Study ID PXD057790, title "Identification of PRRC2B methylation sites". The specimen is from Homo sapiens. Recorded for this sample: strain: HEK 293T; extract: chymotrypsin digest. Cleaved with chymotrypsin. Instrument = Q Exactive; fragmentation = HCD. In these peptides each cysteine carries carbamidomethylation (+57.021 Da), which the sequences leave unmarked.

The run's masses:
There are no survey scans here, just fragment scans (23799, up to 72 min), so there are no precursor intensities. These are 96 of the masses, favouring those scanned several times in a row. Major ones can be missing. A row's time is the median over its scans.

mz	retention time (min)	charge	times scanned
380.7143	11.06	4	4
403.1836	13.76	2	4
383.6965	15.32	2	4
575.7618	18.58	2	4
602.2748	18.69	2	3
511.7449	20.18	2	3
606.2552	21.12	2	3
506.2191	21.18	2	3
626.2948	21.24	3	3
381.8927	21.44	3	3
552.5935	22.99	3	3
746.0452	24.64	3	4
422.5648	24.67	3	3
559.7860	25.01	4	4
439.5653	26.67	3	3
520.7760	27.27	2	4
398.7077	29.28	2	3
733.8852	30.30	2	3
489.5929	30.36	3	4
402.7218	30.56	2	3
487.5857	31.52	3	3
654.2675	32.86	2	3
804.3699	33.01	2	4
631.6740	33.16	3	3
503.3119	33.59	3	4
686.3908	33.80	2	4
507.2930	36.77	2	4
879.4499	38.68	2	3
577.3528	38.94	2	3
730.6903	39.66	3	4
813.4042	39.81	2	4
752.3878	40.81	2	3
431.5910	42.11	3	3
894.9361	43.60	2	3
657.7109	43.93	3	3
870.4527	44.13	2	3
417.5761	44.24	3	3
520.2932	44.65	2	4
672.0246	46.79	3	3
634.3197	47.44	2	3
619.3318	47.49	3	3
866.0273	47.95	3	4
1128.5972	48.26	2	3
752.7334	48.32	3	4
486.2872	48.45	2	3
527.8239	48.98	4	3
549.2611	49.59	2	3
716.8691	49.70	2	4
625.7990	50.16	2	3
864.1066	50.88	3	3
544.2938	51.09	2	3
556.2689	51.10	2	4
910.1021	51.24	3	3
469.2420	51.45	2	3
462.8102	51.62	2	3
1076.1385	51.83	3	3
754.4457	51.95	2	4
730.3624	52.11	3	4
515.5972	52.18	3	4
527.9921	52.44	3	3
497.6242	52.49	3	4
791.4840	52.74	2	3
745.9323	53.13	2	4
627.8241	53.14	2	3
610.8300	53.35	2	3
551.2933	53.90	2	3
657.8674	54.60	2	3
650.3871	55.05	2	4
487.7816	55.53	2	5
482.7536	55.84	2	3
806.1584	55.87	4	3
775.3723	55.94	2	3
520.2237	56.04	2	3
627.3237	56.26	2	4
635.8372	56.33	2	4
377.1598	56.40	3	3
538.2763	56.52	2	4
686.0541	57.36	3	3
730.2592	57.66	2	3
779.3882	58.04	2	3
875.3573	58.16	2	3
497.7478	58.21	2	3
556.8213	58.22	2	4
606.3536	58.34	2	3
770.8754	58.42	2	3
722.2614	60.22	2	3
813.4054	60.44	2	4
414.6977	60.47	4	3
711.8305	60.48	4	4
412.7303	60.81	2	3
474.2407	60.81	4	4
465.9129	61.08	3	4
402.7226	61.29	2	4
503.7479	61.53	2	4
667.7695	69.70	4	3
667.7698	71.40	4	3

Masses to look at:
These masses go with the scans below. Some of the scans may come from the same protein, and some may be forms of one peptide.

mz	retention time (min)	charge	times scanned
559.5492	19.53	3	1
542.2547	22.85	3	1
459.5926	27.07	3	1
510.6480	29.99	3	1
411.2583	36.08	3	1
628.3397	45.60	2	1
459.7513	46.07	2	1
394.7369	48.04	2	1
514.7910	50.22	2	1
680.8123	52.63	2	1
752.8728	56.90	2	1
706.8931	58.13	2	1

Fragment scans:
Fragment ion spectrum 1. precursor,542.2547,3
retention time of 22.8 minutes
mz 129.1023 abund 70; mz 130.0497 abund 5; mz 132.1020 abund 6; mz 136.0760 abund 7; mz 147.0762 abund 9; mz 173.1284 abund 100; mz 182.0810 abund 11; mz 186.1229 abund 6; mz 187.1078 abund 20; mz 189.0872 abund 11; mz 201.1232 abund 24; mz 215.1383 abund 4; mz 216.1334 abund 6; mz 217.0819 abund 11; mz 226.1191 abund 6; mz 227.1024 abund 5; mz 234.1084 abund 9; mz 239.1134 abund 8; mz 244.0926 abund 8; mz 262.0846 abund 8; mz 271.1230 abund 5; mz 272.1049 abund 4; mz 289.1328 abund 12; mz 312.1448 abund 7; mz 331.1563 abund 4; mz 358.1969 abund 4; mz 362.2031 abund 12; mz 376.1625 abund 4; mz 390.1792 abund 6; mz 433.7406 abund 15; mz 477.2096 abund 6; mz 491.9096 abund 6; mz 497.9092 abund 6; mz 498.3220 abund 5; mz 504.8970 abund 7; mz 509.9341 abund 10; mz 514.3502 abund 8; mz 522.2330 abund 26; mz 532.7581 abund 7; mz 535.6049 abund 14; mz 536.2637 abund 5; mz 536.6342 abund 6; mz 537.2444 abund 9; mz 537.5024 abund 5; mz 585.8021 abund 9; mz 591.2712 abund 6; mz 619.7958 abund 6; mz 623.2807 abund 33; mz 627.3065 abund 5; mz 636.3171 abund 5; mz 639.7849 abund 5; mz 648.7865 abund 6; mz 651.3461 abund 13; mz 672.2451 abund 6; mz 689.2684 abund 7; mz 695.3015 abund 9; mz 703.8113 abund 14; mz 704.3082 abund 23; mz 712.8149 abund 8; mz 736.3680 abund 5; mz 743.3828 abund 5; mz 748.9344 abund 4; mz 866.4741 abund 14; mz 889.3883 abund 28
Likeliest peptide: SLQDKSDDLTCKSQ (0.99)
Protein: Probable proline--tRNA ligase, mitochondrial (PARS2, Q7L3T8)
Annotated peaks: 130.0497 = y1-NH3 | 147.0762 = y1 | 173.1284 = a2 | 201.1232 = b2 | 215.1383 = internal-LT | 216.1334 = internal-KS | 217.0819 = y2-NH3 | 234.1084 = y2 | 244.0926 = internal-QD | 262.0846 = internal-TC | 289.1328 = internal-CK | 312.1448 = y5++ | 362.2031 = y3 | 376.1625 = internal-CKS | 390.1792 = internal-TCK | 477.2096 = internal-TCKS | 522.2330 = y4 | 591.2712 = y10++ | 623.2807 = y5 | 639.7849 = y11-H2O++ | 648.7865 = y11++ | 703.8113 = y12-H2O++ | 704.3082 = y12-NH3++ | 712.8149 = y12++ | 736.3680 = y6 | 889.3883 = b8

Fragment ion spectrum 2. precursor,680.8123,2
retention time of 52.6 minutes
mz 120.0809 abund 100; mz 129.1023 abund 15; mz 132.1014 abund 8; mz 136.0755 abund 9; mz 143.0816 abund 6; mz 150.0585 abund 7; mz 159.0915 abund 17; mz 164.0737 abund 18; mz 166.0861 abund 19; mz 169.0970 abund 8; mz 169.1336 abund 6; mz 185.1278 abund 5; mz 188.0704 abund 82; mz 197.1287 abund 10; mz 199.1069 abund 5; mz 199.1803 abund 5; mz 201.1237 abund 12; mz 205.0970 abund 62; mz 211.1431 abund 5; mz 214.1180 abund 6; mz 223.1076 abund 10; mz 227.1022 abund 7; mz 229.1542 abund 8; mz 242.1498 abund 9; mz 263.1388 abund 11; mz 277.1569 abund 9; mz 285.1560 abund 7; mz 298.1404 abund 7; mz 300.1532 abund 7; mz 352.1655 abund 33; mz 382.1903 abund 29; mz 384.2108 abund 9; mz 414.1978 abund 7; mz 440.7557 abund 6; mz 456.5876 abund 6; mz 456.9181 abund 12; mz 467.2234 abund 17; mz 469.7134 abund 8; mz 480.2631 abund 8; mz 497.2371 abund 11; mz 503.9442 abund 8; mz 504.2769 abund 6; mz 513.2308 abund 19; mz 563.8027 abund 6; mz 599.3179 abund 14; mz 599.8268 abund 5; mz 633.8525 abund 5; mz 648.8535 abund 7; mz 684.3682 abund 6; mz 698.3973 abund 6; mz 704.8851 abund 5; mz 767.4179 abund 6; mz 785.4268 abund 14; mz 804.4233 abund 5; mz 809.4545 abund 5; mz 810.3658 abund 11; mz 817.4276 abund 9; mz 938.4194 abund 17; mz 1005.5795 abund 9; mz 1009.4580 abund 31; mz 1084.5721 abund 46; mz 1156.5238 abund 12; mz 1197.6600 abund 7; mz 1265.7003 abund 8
Likeliest peptide: LMHMPAEQAFW (0.98)
Protein: TBC1 domain family member 10A (TBC1D10A, Q9BXI6) (or a close relative)
Annotated peaks: 120.0809 = Imm-F | 159.0915 = Imm-W | 205.0970 = y1 | 298.1404 = internal-PAE | 352.1655 = y2 | 382.1903 = b3 | 469.7134 = b8++ | 497.2371 = internal-PAEQA | 513.2308 = b4 | 810.3658 = b7 | 938.4194 = b8 | 1009.4580 = b9 | 1156.5238 = b10

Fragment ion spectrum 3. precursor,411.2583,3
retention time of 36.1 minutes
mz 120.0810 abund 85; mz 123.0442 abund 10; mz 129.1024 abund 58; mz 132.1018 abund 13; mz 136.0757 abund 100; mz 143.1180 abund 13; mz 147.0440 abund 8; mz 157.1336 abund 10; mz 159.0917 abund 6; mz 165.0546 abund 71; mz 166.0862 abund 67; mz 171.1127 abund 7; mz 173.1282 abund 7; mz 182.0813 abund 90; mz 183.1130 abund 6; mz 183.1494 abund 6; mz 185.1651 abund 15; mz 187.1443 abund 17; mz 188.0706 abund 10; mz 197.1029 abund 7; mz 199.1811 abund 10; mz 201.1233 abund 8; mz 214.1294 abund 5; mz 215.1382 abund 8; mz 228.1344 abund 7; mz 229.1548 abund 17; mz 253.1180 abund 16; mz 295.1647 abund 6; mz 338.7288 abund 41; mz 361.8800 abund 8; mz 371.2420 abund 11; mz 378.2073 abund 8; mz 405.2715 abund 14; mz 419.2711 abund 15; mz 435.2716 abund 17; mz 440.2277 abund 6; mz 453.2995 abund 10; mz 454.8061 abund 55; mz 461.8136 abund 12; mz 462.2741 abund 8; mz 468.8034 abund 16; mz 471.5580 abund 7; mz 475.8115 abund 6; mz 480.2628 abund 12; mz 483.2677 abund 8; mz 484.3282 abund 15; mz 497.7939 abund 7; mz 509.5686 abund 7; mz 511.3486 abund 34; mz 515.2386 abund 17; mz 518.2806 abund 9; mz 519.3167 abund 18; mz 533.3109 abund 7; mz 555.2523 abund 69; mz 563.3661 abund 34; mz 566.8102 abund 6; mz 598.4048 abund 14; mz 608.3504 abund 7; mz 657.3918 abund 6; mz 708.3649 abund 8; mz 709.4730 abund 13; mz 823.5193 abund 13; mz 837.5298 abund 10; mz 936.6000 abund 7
Likeliest peptide: unassigned

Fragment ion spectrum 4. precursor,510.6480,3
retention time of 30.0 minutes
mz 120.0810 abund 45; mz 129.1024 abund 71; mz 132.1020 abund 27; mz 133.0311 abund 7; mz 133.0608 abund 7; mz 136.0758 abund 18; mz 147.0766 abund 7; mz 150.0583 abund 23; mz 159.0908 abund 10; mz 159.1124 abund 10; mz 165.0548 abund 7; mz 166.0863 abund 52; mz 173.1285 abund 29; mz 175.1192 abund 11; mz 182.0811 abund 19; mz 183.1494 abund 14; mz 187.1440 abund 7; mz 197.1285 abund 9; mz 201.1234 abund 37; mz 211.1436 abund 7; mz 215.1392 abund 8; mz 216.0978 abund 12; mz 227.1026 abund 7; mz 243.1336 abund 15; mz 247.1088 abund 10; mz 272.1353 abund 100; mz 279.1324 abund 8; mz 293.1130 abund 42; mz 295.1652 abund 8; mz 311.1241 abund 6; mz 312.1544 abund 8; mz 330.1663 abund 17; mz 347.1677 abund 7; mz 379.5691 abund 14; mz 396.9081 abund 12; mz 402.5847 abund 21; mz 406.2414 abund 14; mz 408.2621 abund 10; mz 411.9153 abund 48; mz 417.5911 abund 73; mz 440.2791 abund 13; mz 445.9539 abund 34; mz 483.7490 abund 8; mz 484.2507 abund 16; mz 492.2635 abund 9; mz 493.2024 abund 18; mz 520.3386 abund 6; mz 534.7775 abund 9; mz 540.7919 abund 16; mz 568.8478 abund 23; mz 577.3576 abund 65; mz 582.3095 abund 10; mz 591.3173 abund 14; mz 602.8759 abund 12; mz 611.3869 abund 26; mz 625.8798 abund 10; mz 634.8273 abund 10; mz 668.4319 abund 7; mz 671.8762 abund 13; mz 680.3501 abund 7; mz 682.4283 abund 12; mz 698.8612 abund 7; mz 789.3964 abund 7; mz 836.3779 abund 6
Likeliest peptide: none found

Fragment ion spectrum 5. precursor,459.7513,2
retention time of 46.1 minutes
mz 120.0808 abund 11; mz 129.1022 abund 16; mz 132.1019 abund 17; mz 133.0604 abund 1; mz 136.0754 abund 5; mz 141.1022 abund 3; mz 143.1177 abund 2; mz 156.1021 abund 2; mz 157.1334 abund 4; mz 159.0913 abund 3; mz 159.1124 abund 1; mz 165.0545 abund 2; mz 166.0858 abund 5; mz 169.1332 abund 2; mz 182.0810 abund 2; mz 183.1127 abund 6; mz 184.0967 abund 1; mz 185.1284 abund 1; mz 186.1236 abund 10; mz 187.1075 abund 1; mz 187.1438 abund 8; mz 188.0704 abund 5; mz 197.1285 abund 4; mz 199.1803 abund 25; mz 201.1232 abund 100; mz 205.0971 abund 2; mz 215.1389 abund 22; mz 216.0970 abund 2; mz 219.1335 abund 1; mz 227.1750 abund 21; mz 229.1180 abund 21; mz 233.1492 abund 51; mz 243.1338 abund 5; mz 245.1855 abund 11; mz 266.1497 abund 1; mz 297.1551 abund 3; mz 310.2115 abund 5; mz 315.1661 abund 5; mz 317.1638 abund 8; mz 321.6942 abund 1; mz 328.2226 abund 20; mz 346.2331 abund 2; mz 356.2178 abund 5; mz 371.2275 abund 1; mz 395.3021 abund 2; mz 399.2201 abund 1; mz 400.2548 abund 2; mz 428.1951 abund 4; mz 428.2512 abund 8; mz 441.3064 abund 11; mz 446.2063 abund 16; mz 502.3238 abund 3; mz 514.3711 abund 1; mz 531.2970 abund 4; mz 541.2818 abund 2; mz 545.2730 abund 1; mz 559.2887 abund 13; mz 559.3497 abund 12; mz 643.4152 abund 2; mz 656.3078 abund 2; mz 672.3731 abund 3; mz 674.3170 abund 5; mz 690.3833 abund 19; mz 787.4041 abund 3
Likeliest peptide: DLMGKELL (0.98)
Protein: Probable proline--tRNA ligase, mitochondrial (PARS2, Q7L3T8)
Annotated peaks: 132.1019 = y1 | 201.1232 = a2 | 227.1750 = y2-H2O | 229.1180 = b2 | 245.1855 = y2 | 297.1551 = internal-GKE-H2O | 315.1661 = internal-GKE | 317.1638 = internal-MGK | 356.2178 = y3-H2O | 371.2275 = internal-KEL | 428.2512 = internal-GKEL | 446.2063 = internal-MGKE | 502.3238 = y4 | 545.2730 = b5 | 559.3497 = y5 | 656.3078 = b6-H2O | 672.3731 = y6-H2O | 674.3170 = b6 | 690.3833 = y6 | 787.4041 = b7

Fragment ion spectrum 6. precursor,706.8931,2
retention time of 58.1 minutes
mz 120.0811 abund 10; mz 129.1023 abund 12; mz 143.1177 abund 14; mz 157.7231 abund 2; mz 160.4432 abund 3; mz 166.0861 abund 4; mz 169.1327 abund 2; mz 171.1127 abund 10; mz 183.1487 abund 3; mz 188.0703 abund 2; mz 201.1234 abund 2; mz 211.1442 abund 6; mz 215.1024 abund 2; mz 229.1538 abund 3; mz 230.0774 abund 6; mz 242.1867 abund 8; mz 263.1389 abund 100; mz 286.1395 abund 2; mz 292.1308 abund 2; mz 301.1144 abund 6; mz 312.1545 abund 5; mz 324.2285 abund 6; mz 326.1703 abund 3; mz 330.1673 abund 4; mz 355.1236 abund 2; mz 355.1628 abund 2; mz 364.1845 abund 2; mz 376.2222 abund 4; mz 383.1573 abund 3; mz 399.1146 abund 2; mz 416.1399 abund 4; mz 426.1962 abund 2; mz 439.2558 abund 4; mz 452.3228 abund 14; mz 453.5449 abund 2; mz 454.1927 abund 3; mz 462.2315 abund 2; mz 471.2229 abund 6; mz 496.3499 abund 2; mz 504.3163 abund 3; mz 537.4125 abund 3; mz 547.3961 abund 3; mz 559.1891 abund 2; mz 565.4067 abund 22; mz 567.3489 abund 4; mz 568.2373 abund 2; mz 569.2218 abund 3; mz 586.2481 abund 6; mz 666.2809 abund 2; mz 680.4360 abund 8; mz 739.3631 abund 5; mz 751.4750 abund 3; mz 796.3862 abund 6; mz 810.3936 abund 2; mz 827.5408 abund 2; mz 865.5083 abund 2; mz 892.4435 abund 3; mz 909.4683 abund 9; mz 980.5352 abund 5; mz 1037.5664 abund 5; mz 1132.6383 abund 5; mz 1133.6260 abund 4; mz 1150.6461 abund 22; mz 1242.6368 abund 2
Likeliest peptide: AVDNADPILKIPF (0.99)
Protein: Glycogen debranching enzyme (AGL, P35573)
Annotated peaks: 120.0811 = Imm-F | 143.1177 = a2 | 166.0861 = y1 | 171.1127 = b2 | 183.1487 = internal-PI-CO | 211.1442 = internal-PI | 215.1024 = internal-VD | 230.0774 = internal-DN | 242.1867 = internal-LK | 263.1389 = y2 | 286.1395 = b3 | 301.1144 = internal-DNA | 324.2285 = internal-PIL | 326.1703 = internal-DPI | 376.2222 = y3 | 383.1573 = b4-NH3 | 416.1399 = internal-DNAD | 439.2558 = internal-DPIL | 452.3228 = internal-PILK | 454.1927 = b5-NH3 | 471.2229 = b5 | 504.3163 = y4 | 565.4067 = internal-PILKI | 568.2373 = b6-H2O | 569.2218 = b6-NH3 | 586.2481 = b6 | 666.2809 = b7-NH3 | 796.3862 = b8 | 827.5408 = y7 | 892.4435 = b9-NH3 | 909.4683 = b9 | 1037.5664 = b10 | 1132.6383 = b11-H2O | 1133.6260 = b11-NH3 | 1150.6461 = b11

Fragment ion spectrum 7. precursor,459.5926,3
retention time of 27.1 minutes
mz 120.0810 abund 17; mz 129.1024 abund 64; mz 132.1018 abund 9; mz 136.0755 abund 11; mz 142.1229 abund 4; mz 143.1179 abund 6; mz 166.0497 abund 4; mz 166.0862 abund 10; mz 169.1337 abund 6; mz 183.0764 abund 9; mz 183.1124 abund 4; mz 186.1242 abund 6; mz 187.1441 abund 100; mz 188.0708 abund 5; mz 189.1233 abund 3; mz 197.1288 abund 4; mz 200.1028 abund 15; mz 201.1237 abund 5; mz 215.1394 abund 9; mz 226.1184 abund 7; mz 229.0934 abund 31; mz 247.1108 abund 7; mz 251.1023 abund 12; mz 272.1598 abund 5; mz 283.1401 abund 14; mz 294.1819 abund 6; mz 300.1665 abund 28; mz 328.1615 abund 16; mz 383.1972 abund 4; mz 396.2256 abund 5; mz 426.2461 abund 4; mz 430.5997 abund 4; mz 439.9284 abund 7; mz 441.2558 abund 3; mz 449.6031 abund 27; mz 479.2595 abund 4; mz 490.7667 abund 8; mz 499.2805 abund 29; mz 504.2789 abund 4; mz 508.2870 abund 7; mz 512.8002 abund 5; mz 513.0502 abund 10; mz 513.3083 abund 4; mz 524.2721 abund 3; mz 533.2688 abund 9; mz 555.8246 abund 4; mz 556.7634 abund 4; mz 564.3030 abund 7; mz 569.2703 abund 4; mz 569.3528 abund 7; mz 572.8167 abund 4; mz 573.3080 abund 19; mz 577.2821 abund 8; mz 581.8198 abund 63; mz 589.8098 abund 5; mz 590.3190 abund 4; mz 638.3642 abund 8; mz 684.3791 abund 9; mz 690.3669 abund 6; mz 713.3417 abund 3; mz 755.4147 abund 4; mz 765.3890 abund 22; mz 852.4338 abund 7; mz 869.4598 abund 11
Likeliest peptide: TIGNRLKDANKF (0.99)
Protein: Probable proline--tRNA ligase, mitochondrial (PARS2, Q7L3T8)
Annotated peaks: 120.0810 = Imm-F | 166.0862 = y1 | 187.1441 = a2 | 197.1288 = b2-H2O | 215.1394 = b2 | 272.1598 = b3 | 294.1819 = y2 | 441.2558 = internal-IGNR | 479.2595 = y4 | 572.8167 = y10-H2O++ | 573.3080 = y10-NH3++ | 581.8198 = y10++ | 638.3642 = y11++

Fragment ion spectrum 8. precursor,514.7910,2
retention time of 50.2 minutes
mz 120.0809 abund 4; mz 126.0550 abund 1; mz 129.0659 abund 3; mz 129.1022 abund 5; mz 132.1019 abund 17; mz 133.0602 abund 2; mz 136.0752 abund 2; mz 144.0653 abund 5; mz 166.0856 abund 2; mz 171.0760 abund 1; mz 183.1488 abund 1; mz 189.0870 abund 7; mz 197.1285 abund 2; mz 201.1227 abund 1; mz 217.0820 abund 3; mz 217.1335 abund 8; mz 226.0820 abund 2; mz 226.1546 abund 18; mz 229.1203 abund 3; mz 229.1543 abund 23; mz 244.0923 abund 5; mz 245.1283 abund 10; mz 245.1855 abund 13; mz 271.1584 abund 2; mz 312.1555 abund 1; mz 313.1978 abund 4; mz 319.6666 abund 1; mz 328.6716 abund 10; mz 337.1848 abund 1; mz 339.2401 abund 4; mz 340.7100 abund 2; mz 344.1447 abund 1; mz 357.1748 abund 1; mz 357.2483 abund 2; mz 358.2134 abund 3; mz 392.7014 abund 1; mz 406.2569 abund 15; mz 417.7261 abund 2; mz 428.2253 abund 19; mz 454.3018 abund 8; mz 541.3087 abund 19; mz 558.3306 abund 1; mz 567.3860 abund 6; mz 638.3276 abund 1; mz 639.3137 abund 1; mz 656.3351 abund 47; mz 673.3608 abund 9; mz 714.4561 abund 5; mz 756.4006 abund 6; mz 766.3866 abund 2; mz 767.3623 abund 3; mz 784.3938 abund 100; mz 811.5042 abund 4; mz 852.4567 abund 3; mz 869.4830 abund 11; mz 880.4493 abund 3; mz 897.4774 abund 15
Likeliest peptide: DTPFLPKPL with an M+1 precursor (0.90)
Protein: Ribosomal RNA processing protein 1 homolog B (RRP1B, Q14684)
Annotated peaks: 120.0809 = Imm-F | 132.1019 = y1 | 189.0870 = a2 | 217.0820 = b2 | 229.1543 = y2 | 339.2401 = y3-H2O | 357.2483 = y3 | 358.2134 = internal-PFL | 406.2569 = y7++ | 454.3018 = y4 | 567.3860 = y5 | 714.4561 = y6 | 811.5042 = y7
Probably co-isolated: RGVDLDQLL [z=2] - 245.1855 = y2 | 313.1978 = b3 | 428.2253 = b4 | 541.3087 = b5 | 656.3351 = b6 | 784.3938 = b7 | 897.4774 = b8

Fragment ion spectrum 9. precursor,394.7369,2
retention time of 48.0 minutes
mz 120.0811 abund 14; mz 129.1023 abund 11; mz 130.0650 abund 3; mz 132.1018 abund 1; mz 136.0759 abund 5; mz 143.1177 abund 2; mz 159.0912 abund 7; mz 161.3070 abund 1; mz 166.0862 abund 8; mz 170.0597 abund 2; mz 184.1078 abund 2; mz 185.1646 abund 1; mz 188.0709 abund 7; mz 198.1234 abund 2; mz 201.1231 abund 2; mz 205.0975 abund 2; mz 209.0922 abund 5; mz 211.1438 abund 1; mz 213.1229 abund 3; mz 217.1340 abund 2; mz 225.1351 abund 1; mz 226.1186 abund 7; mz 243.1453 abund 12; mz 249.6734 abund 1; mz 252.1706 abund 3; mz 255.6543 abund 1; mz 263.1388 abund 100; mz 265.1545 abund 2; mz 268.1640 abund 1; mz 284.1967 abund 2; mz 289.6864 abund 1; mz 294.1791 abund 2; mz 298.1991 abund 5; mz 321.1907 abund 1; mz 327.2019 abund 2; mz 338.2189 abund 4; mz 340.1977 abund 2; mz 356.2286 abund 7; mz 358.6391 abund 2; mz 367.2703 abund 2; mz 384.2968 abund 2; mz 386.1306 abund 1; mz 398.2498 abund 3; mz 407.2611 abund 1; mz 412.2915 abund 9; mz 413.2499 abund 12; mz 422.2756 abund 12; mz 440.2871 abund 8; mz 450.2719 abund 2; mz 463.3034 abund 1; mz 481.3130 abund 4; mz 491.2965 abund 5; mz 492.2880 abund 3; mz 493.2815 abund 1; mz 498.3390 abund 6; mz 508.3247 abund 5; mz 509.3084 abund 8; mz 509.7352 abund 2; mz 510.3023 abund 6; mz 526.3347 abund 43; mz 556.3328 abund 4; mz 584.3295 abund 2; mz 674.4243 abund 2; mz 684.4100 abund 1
Likeliest peptide: NKLGLPF (0.99)
Protein: Probable proline--tRNA ligase, mitochondrial (PARS2, Q7L3T8)
Annotated peaks: 120.0811 = Imm-F | 166.0862 = y1 | 198.1234 = b4-H2O++ | 211.1438 = internal-LP | 225.1351 = b2-H2O | 226.1186 = b2-NH3 | 243.1453 = b2 | 263.1388 = y2 | 268.1640 = internal-GLP | 284.1967 = internal-LGL | 338.2189 = b3-H2O | 356.2286 = b3 | 412.2915 = internal-KLGL | 413.2499 = b4 | 498.3390 = a5 | 508.3247 = b5-H2O | 509.3084 = b5-NH3 | 526.3347 = b5 | 674.4243 = y6

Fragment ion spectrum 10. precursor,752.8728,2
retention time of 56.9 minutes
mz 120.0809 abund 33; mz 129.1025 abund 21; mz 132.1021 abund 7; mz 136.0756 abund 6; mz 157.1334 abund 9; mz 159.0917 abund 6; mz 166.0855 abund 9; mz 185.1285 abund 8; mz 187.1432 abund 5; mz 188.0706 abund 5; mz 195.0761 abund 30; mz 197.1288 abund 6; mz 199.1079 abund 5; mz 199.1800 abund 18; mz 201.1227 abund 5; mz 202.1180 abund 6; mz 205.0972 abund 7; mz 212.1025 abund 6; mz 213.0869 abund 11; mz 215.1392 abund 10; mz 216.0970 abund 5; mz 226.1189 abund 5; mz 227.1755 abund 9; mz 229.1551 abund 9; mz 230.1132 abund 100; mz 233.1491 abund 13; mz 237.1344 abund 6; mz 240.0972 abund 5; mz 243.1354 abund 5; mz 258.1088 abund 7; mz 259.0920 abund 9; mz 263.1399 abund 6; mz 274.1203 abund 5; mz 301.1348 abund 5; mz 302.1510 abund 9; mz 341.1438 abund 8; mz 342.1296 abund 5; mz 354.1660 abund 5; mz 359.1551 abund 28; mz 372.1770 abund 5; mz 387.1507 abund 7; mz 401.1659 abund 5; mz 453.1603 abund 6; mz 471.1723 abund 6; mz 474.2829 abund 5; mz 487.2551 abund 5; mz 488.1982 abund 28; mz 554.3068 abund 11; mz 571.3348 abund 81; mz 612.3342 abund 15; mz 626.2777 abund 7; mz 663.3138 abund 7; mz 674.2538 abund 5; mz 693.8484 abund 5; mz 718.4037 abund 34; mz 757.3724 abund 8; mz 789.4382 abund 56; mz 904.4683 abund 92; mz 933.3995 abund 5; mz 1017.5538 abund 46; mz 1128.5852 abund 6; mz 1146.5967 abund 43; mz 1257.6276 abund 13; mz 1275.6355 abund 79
Likeliest peptide: TQEEIDAFPRLW (0.99)
Protein: Large ribosomal subunit protein uL13m (MRPL13, Q9BYD1)
Annotated peaks: 120.0809 = Imm-F | 159.0917 = Imm-W | 202.1180 = a2 | 205.0972 = y1 | 212.1025 = b2-H2O | 213.0869 = b2-NH3 | 215.1392 = internal-EI-CO | 230.1132 = b2 | 240.0972 = internal-QE-H2O | 243.1354 = internal-EI | 258.1088 = internal-QE | 259.0920 = internal-EE | 341.1438 = b3-H2O | 342.1296 = b3-NH3 | 354.1660 = internal-EEI-H2O | 359.1551 = b3 | 372.1770 = internal-EEI | 387.1507 = internal-QEE | 471.1723 = b4-NH3 | 474.2829 = y3 | 488.1982 = b4 | 554.3068 = y4-NH3 | 571.3348 = y4 | 718.4037 = y5 | 789.4382 = y6 | 904.4683 = y7 | 1017.5538 = y8 | 1128.5852 = y9-H2O | 1146.5967 = y9 | 1257.6276 = y10-H2O | 1275.6355 = y10

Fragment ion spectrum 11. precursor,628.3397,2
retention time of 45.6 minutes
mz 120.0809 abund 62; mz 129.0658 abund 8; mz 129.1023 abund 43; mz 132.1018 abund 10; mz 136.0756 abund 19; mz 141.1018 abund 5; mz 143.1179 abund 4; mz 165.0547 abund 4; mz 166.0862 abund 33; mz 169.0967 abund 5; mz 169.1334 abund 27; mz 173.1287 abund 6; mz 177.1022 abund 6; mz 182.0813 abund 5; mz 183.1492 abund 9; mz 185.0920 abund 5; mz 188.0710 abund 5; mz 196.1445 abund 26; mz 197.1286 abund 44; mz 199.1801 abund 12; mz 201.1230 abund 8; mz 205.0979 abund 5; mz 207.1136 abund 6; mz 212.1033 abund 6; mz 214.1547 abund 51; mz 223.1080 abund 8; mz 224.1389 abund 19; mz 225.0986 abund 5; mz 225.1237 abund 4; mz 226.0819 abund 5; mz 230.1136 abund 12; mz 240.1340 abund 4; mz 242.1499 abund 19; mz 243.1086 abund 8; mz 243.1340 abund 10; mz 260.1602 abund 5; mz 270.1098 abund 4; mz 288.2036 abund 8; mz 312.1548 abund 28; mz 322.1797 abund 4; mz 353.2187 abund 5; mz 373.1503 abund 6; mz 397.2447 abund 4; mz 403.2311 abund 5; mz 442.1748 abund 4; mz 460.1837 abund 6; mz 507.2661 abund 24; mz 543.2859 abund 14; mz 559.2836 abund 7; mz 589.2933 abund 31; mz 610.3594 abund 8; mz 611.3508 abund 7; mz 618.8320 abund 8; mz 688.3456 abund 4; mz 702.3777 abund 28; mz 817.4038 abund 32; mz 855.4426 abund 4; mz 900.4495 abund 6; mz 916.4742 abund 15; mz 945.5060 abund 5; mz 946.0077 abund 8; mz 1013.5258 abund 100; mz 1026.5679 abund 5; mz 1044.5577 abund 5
Likeliest peptide: QLPVDIGEDRL with an M+1 precursor (0.99)
Protein: Probable proline--tRNA ligase, mitochondrial (PARS2, Q7L3T8)
Annotated peaks: 132.1018 = y1 | 214.1547 = a2 | 224.1389 = b2-H2O | 225.1237 = b2-NH3 | 242.1499 = b2 | 288.2036 = y2 | 312.1548 = internal-PVD | 322.1797 = b3-NH3 | 403.2311 = y3 | 507.2661 = y9++ | 589.2933 = y5 | 618.8320 = parent-H2O++ | 702.3777 = y6 | 817.4038 = y7 | 916.4742 = y8 | 1013.5258 = y9

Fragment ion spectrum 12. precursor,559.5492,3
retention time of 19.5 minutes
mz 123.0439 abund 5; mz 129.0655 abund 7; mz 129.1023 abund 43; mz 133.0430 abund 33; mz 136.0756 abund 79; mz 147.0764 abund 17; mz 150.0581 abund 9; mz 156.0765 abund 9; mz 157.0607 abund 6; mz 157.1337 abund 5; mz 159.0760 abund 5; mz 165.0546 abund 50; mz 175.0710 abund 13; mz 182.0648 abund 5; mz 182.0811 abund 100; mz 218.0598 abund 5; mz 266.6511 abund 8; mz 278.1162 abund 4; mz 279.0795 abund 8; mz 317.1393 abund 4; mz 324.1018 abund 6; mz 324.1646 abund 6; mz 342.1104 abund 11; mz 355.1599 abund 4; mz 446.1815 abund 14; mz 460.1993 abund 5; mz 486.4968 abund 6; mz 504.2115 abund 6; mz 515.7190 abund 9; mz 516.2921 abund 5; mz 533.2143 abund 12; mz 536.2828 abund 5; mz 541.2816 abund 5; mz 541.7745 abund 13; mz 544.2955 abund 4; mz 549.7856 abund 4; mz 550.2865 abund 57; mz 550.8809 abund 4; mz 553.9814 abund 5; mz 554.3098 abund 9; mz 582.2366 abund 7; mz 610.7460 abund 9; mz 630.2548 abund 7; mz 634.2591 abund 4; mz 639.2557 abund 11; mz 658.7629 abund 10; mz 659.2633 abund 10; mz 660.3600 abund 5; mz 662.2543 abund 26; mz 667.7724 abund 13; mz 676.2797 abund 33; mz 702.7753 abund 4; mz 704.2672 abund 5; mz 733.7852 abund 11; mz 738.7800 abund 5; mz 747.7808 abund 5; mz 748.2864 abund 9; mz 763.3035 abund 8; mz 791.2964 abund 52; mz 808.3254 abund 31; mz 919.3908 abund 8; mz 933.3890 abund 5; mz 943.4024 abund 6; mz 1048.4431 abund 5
Likeliest peptide: RCESEEKEDGGGCY with an M+1 precursor (0.99)
Protein: Glycogen debranching enzyme (AGL, P35573)
Annotated peaks: 133.0430 = Imm-C(cam) | 136.0756 = Imm-Y | 159.0760 = b2++ | 182.0811 = y1 | 218.0598 = internal-GC | 317.1393 = b2 | 324.1018 = y2-H2O | 342.1104 = y2 | 446.1815 = b3 | 460.1993 = b7++ | 515.7190 = b8-H2O++ | 533.2143 = b4 | 582.2366 = b9++ | 610.7460 = b10++ | 630.2548 = b11-H2O++ | 634.2591 = a5 | 639.2557 = b11++ | 658.7629 = b12-H2O++ | 659.2633 = b12-NH3++ | 662.2543 = b5 | 667.7724 = b12++ | 738.7800 = b13-H2O++ | 747.7808 = b13++ | 748.2864 = b13++ 13C | 763.3035 = a6 | 791.2964 = b6 | 919.3908 = b7 | 1048.4431 = b8

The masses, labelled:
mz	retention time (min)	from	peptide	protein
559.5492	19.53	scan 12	RCESEEKEDGGGCY with an M+1 precursor	AGL
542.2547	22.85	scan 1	SLQDKSDDLTCKSQ	PARS2
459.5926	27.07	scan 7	TIGNRLKDANKF	PARS2
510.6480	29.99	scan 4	unknown	-
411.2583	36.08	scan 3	unknown	-
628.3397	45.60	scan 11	QLPVDIGEDRL with an M+1 precursor	PARS2
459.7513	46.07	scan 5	DLMGKELL	PARS2
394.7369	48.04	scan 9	NKLGLPF	PARS2
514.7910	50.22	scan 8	DTPFLPKPL with an M+1 precursor	RRP1B
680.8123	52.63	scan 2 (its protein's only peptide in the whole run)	LMHMPAEQAFW	TBC1D10A (or a close relative) (rests on one peptide)
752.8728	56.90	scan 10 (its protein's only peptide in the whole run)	TQEEIDAFPRLW	MRPL13 (rests on one peptide)
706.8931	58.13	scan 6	AVDNADPILKIPF	AGL

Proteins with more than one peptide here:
- Scans 1, 5, 7, 9 and 11: 5 peptides of Probable proline--tRNA ligase, mitochondrial (PARS2, Q7L3T8). These scans cover residues 58-71, 135-142, 235-241, 260-270 and 417-428 of its 475 residues.
- Scans 6 and 12: 2 peptides of Glycogen debranching enzyme (AGL, P35573). These scans cover residues 880-892 and 910-923 of its 1532 residues.